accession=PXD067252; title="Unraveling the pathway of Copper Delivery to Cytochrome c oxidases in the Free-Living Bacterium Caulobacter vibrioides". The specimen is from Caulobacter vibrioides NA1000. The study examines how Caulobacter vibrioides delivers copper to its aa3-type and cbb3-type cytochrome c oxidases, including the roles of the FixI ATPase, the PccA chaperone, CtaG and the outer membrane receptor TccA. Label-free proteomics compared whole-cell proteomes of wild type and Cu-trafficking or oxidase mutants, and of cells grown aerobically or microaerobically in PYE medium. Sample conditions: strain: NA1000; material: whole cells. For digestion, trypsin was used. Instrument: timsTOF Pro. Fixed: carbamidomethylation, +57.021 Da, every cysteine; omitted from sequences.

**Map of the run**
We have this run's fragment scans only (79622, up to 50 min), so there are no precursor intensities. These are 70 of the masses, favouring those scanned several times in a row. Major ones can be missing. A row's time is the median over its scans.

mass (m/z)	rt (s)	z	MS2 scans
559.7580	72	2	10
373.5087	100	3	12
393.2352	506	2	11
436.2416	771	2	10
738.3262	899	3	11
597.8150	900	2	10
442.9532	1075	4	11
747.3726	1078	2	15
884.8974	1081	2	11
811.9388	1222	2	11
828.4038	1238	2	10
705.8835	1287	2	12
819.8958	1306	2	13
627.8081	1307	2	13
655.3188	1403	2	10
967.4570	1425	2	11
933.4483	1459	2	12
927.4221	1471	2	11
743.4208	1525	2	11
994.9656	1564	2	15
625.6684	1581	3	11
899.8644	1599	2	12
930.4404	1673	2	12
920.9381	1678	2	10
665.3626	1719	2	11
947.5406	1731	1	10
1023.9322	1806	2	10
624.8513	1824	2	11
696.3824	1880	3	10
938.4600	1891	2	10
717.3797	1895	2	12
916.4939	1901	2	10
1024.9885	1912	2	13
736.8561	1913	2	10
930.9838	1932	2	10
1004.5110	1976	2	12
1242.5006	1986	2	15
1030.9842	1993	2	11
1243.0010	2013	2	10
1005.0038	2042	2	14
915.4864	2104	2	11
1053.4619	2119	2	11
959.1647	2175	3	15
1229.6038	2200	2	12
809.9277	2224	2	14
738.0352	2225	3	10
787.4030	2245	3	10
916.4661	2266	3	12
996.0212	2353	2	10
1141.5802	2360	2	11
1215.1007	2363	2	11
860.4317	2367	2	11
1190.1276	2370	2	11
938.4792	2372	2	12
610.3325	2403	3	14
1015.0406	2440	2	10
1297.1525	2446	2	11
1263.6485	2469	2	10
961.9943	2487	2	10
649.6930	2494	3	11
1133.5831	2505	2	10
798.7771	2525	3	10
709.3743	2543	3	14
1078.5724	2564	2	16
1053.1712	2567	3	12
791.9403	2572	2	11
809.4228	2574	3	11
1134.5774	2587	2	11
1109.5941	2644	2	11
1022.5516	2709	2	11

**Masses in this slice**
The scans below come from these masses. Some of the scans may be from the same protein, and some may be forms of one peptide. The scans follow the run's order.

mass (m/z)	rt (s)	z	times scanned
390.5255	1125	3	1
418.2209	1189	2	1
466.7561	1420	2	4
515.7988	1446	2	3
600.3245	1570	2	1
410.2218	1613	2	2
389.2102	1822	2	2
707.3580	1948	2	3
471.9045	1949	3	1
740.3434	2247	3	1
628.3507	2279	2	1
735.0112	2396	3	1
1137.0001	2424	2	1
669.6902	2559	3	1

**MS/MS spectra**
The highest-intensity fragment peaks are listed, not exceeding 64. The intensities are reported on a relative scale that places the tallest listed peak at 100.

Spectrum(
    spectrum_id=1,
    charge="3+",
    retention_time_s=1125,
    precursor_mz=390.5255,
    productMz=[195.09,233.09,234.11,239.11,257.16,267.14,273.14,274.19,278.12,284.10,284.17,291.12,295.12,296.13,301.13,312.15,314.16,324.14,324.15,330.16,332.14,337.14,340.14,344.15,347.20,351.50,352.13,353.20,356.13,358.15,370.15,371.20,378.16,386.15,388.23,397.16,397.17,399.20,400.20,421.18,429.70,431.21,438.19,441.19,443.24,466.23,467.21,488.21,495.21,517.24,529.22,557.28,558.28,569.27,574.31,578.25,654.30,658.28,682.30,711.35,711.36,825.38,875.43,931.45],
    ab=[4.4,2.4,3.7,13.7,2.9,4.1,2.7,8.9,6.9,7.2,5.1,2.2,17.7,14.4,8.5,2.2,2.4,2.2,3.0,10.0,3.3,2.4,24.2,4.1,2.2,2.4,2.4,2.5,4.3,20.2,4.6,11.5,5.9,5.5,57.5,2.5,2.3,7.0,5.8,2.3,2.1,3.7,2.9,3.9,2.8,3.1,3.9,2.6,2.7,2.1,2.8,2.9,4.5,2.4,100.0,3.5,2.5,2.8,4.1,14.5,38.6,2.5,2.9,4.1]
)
Peak labels: 574.31 y(4), 388.23 y(3), 711.36 y(5), 358.15 int HGY, 296.13 b(3), 239.11 b(2), 371.20 y(3)-17, 274.19 y(2), 301.13 int YH, 278.12 b(3)-18, 400.20 int WNV, 195.09 int HG, 931.45 y(7), 441.19 b(4)-18, 578.25 b(5)-18, 466.23 y(7)^2, 257.16 y(2)-17, 557.28 y(4)-17, 495.21 int HGYH, 324.14 int HW
Candidates:
#1 THGYHWNVR (confidence 99%)

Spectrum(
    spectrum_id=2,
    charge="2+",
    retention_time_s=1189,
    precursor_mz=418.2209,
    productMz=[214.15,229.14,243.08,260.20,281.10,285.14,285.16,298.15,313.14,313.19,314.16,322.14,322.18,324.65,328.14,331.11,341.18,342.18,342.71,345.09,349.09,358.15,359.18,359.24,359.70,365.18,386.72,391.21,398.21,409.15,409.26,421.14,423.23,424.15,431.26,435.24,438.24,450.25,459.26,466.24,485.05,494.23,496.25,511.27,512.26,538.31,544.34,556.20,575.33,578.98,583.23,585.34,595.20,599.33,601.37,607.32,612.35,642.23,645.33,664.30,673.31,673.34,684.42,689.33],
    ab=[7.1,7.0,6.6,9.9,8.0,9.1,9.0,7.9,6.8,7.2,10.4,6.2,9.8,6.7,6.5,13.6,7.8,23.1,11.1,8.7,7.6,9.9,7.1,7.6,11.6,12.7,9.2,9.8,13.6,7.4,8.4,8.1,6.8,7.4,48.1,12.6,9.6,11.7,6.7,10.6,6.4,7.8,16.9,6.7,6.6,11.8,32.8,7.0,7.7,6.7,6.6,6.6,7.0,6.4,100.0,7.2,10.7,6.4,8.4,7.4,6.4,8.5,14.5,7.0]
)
Peak labels: 601.37 y(6), 431.26 y(4), 544.34 y(5), 342.18 int GLGN, 260.20 y(2), 285.16 int LGN, 341.18 b(4)-64, 689.33 b(7)
Candidates:
#1 SM(ox)GLGNIK (confidence 99%)

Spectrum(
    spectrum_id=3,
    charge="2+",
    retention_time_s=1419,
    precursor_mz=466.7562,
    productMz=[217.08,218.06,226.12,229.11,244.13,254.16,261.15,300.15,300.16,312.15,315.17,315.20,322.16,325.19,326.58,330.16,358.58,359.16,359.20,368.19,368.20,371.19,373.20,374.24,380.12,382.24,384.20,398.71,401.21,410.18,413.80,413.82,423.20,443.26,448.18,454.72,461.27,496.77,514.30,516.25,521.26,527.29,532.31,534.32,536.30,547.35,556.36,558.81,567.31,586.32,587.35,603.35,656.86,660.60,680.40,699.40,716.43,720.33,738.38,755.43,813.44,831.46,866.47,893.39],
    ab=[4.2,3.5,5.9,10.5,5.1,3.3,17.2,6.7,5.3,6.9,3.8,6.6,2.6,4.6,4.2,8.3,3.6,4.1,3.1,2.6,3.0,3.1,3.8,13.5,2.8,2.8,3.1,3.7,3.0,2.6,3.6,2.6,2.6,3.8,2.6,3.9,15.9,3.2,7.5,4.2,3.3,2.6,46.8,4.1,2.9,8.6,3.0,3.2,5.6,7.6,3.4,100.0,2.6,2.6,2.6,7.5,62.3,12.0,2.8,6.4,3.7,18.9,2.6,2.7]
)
Peak labels: 603.35 y(6), 716.43 y(7), 532.31 y(5), 831.46 y(8), 261.15 y(2), 461.27 y(4), 374.24 y(3), 330.16 b(3), 586.32 y(6)-17, 699.40 y(7)-17, 514.30 y(5)-18, 312.15 b(3)-18, 300.16 int DIA, 244.13 y(2)-17, 217.08 b(2), 315.17 int SLN, 443.26 y(4)-18, 813.44 y(8)-18, 371.19 int DIAA
Candidates:
#1 TDIAASLNK (confidence 99%)

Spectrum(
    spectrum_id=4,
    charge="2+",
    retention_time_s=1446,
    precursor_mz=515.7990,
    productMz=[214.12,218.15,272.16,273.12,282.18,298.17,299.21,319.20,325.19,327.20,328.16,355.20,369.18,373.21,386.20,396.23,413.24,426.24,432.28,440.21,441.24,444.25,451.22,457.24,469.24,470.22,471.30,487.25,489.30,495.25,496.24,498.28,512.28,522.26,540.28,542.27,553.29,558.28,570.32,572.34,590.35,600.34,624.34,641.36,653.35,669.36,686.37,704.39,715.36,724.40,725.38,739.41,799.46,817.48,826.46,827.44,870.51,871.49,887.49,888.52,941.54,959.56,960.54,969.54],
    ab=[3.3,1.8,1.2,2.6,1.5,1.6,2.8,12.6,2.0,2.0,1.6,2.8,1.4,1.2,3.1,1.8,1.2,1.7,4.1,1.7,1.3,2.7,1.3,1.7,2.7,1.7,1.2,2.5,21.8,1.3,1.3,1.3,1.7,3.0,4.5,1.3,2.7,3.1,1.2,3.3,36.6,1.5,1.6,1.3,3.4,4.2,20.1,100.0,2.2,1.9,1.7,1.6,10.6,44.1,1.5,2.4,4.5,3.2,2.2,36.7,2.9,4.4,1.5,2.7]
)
Peak labels: 704.39 y(7), 817.48 y(8), 888.52 y(9), 590.35 y(6), 489.30 y(5), 319.20 y(3), 799.46 y(8)-18, 870.51 y(9)-18, 959.56 y(10), 432.28 y(4), 214.12 b(3), 572.34 y(6)-18, 871.49 y(9)-17, 386.20 int LNTG, 941.54 y(10)-18, 299.21 a(4), 273.12 int NTG, 327.20 b(4), 218.15 y(2), 441.24 b(5), 272.16 int TGL, 471.30 y(5)-18, 373.21 int TGLT
Candidates:
#1 AAALNTGLTAK (confidence 99%)

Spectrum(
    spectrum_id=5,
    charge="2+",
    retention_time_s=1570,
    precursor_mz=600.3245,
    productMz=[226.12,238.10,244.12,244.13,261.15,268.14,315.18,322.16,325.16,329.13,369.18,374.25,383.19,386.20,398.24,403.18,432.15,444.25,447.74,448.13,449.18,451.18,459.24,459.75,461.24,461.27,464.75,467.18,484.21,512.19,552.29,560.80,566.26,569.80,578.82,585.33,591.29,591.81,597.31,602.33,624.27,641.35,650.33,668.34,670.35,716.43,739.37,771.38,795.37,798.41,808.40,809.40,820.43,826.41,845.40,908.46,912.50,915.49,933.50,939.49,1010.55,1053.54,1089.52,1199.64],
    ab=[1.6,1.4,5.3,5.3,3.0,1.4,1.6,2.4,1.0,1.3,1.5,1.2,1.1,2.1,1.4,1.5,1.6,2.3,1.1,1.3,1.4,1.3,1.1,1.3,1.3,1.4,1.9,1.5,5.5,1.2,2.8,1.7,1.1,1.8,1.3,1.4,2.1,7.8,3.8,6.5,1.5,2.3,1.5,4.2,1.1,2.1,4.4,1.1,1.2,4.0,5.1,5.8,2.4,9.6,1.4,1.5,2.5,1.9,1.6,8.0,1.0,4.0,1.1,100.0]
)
Relative to scan 3, this peptide measures about 267.14 Da heavier. Shared peaks include that scan's y(2), y(3), y(4) and y(7). Shifted by that mass: that scan's b(2) to 484.21 (b(4) here), b(3) to 597.31 (b(5) here).
Peak labels: 1199.64 parent, 826.41 b(8), 939.49 b(9), 591.81 parent-17^2, 484.21 b(4), 244.13 y(2)-17, 808.40 b(8)-18, 739.37 b(7), 668.34 b(6), 1053.54 b(10), 798.41 a(8), 597.31 b(5), 261.15 y(2), 444.25 y(4)-17, 386.20 int ASLN, 716.43 y(7), 915.49 y(9)-17, 467.18 b(4)-17, 650.33 b(6)-18, 461.27 y(4), 268.14 b(2), 585.33 y(6)-18, 461.24 b(9)-18^2, 374.25 y(3)
Candidates:
#1 (pyro)-QRTDIAASLNK (confidence 99%)

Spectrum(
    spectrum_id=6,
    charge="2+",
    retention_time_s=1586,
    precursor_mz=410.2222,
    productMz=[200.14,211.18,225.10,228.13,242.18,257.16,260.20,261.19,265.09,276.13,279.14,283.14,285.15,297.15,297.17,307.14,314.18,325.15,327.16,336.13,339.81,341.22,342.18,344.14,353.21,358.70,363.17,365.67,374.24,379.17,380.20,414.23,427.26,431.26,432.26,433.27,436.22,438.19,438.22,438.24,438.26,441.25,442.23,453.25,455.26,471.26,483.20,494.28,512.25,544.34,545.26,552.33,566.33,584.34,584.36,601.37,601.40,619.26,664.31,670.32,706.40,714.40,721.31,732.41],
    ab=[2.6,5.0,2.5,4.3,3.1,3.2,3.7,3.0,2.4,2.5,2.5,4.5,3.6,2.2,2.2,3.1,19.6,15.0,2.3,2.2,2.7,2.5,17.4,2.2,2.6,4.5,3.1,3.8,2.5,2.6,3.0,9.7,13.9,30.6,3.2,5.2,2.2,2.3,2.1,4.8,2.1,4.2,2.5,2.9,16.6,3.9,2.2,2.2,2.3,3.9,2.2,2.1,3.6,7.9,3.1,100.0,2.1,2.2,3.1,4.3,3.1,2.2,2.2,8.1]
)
Against scan 2, this peptide measures about 16.00 Da lighter. The peaks in common include scan 2's y(2), y(4), y(5) and y(6).
Peak labels: 601.37 y(6), 431.26 y(4), 342.18 int GLGN, 414.23 y(4)-17, 732.41 y(7), 584.34 y(6)-17, 228.13 int NI, 544.34 y(5), 260.20 y(2), 285.15 int LGN, 374.24 y(3)
Candidates:
#1 SMGLGNIK (confidence 99%)

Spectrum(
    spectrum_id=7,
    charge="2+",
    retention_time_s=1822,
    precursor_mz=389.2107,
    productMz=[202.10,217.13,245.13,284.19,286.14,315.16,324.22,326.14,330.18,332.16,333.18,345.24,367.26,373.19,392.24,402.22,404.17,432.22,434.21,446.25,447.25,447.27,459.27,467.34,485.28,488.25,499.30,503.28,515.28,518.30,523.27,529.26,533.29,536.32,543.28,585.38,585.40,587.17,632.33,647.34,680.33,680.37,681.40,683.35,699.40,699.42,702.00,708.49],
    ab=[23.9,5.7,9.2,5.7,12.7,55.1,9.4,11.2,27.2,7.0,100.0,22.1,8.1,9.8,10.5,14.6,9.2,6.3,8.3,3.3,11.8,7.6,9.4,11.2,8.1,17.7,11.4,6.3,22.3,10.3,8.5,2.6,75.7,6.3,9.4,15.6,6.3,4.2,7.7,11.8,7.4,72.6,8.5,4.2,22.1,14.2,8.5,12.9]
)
Peak labels: 333.18 y(3), 533.29 y(5), 680.37 y(6), 315.16 y(3)-18, 515.28 y(5)-18, 245.13 b(2), 332.16 b(3), 217.13 a(2), 446.25 y(4)
Candidates:
#1 PFSLEGK (confidence 85%)

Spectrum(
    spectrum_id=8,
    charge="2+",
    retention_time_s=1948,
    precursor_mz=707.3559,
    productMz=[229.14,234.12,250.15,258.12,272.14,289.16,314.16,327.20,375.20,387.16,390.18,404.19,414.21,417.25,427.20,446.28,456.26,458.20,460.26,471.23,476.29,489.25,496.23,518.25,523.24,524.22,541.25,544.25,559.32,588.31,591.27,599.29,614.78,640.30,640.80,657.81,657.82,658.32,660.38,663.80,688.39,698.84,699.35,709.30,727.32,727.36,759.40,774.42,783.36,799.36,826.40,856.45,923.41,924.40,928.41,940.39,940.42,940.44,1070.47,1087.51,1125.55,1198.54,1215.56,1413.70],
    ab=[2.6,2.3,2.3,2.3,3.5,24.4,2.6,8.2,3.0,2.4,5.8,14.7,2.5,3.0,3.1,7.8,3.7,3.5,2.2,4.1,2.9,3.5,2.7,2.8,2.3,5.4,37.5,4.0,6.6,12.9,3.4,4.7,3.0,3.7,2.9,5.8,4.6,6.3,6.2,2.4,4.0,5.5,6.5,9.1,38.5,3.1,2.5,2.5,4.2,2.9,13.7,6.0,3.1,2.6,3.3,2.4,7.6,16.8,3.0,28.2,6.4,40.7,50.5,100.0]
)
Peak labels: 1413.70 parent, 1215.56 y(9), 1198.54 y(9)-17, 727.32 y(5), 541.25 y(4), 1087.51 y(8), 289.16 y(2), 940.44 y(7), 404.19 y(3), 826.40 y(6), 588.31 b(5), 327.20 b(3), 699.35 parent-17^2 iso1, 1125.55 b(9), 658.32 y(10)^2 iso1, 856.45 b(7)-17, 390.18 int QFN, 698.84 parent-17^2, 524.22 y(4)-17, 599.29 y(9)-18^2, 657.82 y(10)^2, 544.25 y(8)^2, 456.26 b(4)-18, 272.14 y(2)-17, 923.41 y(7)-17, 375.20 int VQF, 1070.47 y(8)-17, 387.16 y(3)-17, 523.24 y(4)-18
Candidates:
#1 VVQFNVWHDNR (confidence 99%)

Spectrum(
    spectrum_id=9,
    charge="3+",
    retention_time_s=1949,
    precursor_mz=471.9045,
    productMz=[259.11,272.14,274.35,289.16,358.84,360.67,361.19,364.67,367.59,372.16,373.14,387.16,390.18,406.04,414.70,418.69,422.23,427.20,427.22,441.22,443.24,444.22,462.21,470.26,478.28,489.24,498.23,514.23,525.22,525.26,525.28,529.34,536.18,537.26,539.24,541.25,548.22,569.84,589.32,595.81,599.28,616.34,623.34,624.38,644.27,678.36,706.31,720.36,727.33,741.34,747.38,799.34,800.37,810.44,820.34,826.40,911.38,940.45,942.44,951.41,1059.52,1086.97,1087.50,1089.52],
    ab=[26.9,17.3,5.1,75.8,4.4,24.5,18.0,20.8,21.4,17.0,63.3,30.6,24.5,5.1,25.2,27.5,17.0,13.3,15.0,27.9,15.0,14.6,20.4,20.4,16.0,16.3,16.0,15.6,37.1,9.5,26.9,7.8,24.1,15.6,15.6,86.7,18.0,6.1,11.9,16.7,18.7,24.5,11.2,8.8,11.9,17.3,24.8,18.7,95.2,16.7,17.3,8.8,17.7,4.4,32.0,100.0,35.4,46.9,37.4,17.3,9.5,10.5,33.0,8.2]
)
Same neutral mass as scan 8, in a different charge state and at about the same time. Recurring here: that scan's y(2), y(4), y(5), y(6), y(7) and y(8).
Peak labels: 826.40 y(6), 727.33 y(5), 541.25 y(4), 289.16 y(2), 940.45 y(7), 1087.50 y(8), 387.16 y(3)-17, 390.18 int QFN, 462.21 y(7)-17^2, 599.28 y(9)-18^2, 361.19 int FNV, 272.14 y(2)-17, 537.26 int NVWH
Candidates:
#1 VVQFNVWHDNR (confidence 99%)

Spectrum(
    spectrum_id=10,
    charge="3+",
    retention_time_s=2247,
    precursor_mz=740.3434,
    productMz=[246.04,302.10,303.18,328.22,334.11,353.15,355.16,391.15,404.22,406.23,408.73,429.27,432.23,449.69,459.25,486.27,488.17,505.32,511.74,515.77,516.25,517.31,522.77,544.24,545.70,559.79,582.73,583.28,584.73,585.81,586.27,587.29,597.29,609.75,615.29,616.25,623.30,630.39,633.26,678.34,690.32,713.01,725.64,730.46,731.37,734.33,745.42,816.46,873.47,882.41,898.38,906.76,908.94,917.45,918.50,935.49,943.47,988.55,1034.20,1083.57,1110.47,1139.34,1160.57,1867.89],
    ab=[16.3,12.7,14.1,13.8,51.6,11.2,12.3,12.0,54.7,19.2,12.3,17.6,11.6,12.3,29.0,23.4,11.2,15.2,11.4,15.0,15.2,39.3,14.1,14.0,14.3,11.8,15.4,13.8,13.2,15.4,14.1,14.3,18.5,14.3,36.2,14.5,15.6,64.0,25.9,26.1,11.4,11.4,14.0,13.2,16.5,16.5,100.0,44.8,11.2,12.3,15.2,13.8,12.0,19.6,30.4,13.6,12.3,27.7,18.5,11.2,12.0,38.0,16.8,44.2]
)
Peak labels: 745.42 y(6), 630.39 y(5), 404.22 y(3), 334.11 b(3), 816.46 y(7), 1867.89 y(18)-18, 517.31 y(4), 615.29 b(6), 459.25 y(8)^2, 988.55 y(9), 597.29 int PIADEA, 734.33 parent-18^3, 516.25 a(5), 303.18 y(2), 544.24 b(5), 328.22 int LLT, 302.10 int GDE, 408.73 y(7)^2, 943.47 y(18)^2
Candidates:
#1 DAM(ox)PIADEAGDEATADLLTQR (confidence 99%)

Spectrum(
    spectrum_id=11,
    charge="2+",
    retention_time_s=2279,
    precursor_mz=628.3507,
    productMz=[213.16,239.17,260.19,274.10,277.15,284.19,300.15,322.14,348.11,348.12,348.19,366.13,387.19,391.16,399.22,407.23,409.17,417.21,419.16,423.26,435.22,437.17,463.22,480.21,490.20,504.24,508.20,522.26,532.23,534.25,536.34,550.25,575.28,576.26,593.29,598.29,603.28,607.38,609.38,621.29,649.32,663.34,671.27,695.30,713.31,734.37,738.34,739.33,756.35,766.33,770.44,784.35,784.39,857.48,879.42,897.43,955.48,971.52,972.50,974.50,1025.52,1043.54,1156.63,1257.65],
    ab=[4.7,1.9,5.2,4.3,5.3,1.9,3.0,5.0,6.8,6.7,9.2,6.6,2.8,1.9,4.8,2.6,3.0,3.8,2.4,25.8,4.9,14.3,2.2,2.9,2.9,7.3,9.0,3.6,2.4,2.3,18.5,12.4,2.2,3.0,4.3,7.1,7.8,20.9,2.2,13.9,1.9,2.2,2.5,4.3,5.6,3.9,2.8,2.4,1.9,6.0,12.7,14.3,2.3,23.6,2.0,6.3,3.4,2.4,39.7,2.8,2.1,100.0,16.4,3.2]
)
Peak labels: 1043.54 y(9), 972.50 y(8), 423.26 y(3), 857.48 y(7), 607.38 y(5), 536.34 y(4), 1156.63 y(10), 437.17 int ADSY, 770.44 y(6), 348.19 int YAL, 348.12 int DSY-18, 366.13 int DSY, 277.15 int LY, 260.19 y(2), 322.14 int SYA, 435.22 int SYAL, 399.22 b(4), 213.16 b(2), 955.48 y(8)-17, 300.15 int LAD, 387.19 int LADS, 1025.52 y(9)-18, 649.32 b(6)
Candidates:
#1 VLADSYALYLK (confidence 99%)

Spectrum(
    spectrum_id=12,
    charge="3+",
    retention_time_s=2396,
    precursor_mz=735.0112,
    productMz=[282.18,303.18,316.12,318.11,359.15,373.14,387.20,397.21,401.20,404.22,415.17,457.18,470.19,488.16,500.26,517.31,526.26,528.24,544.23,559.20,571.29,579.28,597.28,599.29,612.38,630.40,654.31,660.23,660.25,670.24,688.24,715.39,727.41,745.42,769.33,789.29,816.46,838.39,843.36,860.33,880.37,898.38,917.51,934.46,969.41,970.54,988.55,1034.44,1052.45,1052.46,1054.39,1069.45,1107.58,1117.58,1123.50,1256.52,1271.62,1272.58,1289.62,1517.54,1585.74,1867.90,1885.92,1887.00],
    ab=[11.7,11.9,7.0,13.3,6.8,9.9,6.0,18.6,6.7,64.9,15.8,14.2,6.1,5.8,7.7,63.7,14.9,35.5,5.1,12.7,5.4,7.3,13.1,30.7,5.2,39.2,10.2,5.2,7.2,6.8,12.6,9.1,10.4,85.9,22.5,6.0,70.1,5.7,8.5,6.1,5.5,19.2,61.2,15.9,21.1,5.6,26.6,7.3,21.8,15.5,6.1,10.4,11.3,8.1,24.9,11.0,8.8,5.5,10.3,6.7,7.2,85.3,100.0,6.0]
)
Relative to scan 10, the neutral mass is about 16.00 Da lighter. Recurring here: scan 10's y(2), y(3), y(4), y(5), y(6), y(7) and y(9). Moved by the same mass: scan 10's b(3) to 318.11, b(5) to 528.24, b(6) to 599.29.
Peak labels: 1885.92 y(18), 745.42 y(6), 1867.90 y(18)-18, 816.46 y(7), 404.22 y(3), 517.31 y(4), 917.51 y(8), 630.40 y(5), 528.24 b(5), 599.29 b(6), 988.55 y(9), 397.21 int PIAD, 934.46 y(18)-18^2, 415.17 b(4), 318.11 b(3), 597.28 int PIADEA, 303.18 y(2), 282.18 int PIA, 727.41 y(6)-18, 1289.62 y(12), 1271.62 y(12)-18, 843.36 b(8), 1117.58 y(10), 500.26 a(5), 316.12 int ADE, 359.15 int ATAD, 401.20 int TADL, 387.20 y(3)-17, 838.39 y(16)^2, 970.54 y(9)-18, 571.29 a(6), 612.38 y(5)-18
Candidates:
#1 DAMPIADEAGDEATADLLTQR (confidence 99%)

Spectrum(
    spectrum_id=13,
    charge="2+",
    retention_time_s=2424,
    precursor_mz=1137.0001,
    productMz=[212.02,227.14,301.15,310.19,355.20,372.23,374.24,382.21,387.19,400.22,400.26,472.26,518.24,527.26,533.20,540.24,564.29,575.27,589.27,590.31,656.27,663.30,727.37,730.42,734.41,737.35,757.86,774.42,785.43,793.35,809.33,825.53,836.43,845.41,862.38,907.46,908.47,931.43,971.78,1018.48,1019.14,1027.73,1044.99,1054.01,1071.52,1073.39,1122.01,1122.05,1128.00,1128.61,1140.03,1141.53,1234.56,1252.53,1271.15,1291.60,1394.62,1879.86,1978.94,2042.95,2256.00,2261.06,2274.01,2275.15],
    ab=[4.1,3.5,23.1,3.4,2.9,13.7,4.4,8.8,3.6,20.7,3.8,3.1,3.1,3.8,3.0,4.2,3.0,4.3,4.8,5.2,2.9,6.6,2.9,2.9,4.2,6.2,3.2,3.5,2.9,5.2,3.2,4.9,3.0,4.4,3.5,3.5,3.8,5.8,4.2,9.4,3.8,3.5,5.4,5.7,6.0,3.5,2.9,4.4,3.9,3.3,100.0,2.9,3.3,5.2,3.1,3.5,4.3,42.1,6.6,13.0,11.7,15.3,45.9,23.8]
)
Peak labels: 663.30 b(6), 737.35 y(6), 590.31 y(5), 374.24 y(3), 1394.62 y(12), 1128.00 parent-18^2, 908.47 y(8) iso1, 387.19 b(4), 907.46 y(8), 836.43 y(7)
Candidates:
#1 ADSIEFSEADWDAVM(ox)DTNLK (confidence 90%)

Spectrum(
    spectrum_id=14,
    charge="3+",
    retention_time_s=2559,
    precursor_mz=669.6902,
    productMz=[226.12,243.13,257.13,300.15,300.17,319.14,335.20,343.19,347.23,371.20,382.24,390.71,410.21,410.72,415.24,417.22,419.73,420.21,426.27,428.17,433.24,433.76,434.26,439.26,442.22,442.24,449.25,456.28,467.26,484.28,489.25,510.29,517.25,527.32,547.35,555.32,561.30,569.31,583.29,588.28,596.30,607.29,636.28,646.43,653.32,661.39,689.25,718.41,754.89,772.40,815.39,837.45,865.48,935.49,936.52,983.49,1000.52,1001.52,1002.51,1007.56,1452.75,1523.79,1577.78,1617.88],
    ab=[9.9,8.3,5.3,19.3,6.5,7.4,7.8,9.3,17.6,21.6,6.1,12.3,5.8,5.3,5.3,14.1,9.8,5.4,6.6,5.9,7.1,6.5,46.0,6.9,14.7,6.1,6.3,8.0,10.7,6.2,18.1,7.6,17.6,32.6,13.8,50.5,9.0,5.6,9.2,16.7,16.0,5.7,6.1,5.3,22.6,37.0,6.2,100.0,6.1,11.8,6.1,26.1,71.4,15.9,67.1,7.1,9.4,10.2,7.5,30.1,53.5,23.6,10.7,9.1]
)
Peak labels: 718.41 y(7), 865.48 y(8), 936.52 y(9), 1452.75 y(14), 555.32 b(6), 434.26 y(4), 661.39 y(6), 1007.56 y(10), 837.45 b(9), 1523.79 y(15), 371.20 b(4), 300.15 int LGE, 347.23 y(3), 547.35 y(5), 1001.52 b(10) iso1, 1000.52 b(10), 243.13 int EL, 456.28 a(5), 319.14 int FGN, 433.24 y(8)^2, 983.49 b(10)-17, 484.28 b(5)
Candidates:
#1 ALGELAPQGYAAFGNLSSLK (confidence 99%)

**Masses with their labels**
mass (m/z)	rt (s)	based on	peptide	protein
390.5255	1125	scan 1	THGYHWNVR	Non-specific DNA-binding protein Dps/iron-binding ferritin-like antioxidant protein/ferroxidase (A0A0H3CBW7)
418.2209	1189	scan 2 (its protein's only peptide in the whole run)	SM(ox)GLGNIK	cdzI (rests on one peptide)
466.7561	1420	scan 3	TDIAASLNK	Non-specific DNA-binding protein Dps/iron-binding ferritin-like antioxidant protein/ferroxidase (A0A0H3CBW7)
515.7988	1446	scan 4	AAALNTGLTAK	Non-specific DNA-binding protein Dps/iron-binding ferritin-like antioxidant protein/ferroxidase (A0A0H3CBW7)
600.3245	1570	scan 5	(pyro)-QRTDIAASLNK	Non-specific DNA-binding protein Dps/iron-binding ferritin-like antioxidant protein/ferroxidase (A0A0H3CBW7)
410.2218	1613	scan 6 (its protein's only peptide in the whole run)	SMGLGNIK	cdzI (rests on one peptide)
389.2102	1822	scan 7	PFSLEGK	2-dehydro-3-deoxy-D-gluconate 5-dehydrogenase (A0A0H3C8A2)
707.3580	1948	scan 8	VVQFNVWHDNR	Endonuclease/exonuclease/phosphatase family protein (A0A0H3C8H1)
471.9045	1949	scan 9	VVQFNVWHDNR	Endonuclease/exonuclease/phosphatase family protein (A0A0H3C8H1)
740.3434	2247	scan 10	DAM(ox)PIADEAGDEATADLLTQR	Non-specific DNA-binding protein Dps/iron-binding ferritin-like antioxidant protein/ferroxidase (A0A0H3CBW7)
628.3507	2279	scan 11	VLADSYALYLK	Non-specific DNA-binding protein Dps/iron-binding ferritin-like antioxidant protein/ferroxidase (A0A0H3CBW7)
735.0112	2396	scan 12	DAMPIADEAGDEATADLLTQR	Non-specific DNA-binding protein Dps/iron-binding ferritin-like antioxidant protein/ferroxidase (A0A0H3CBW7)
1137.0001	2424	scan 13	ADSIEFSEADWDAVM(ox)DTNLK	2-dehydro-3-deoxy-D-gluconate 5-dehydrogenase (A0A0H3C8A2)
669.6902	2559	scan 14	ALGELAPQGYAAFGNLSSLK	Non-specific DNA-binding protein Dps/iron-binding ferritin-like antioxidant protein/ferroxidase (A0A0H3CBW7)

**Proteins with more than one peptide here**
- Scans 1, 3, 4, 5, 10, 11, 12 and 14: 7 peptides of Non-specific DNA-binding protein Dps/iron-binding ferritin-like antioxidant protein/ferroxidase (CCNA_02966, A0A0H3CBW7). These scans cover residues 2-43, 74-93 and 121-141 of its 159 residues.
- Scans 7 and 13: 2 peptides of 2-dehydro-3-deoxy-D-gluconate 5-dehydrogenase (CCNA_01559, A0A0H3C8A2). These scans cover residues 4-10 and 98-117 of its 255 residues.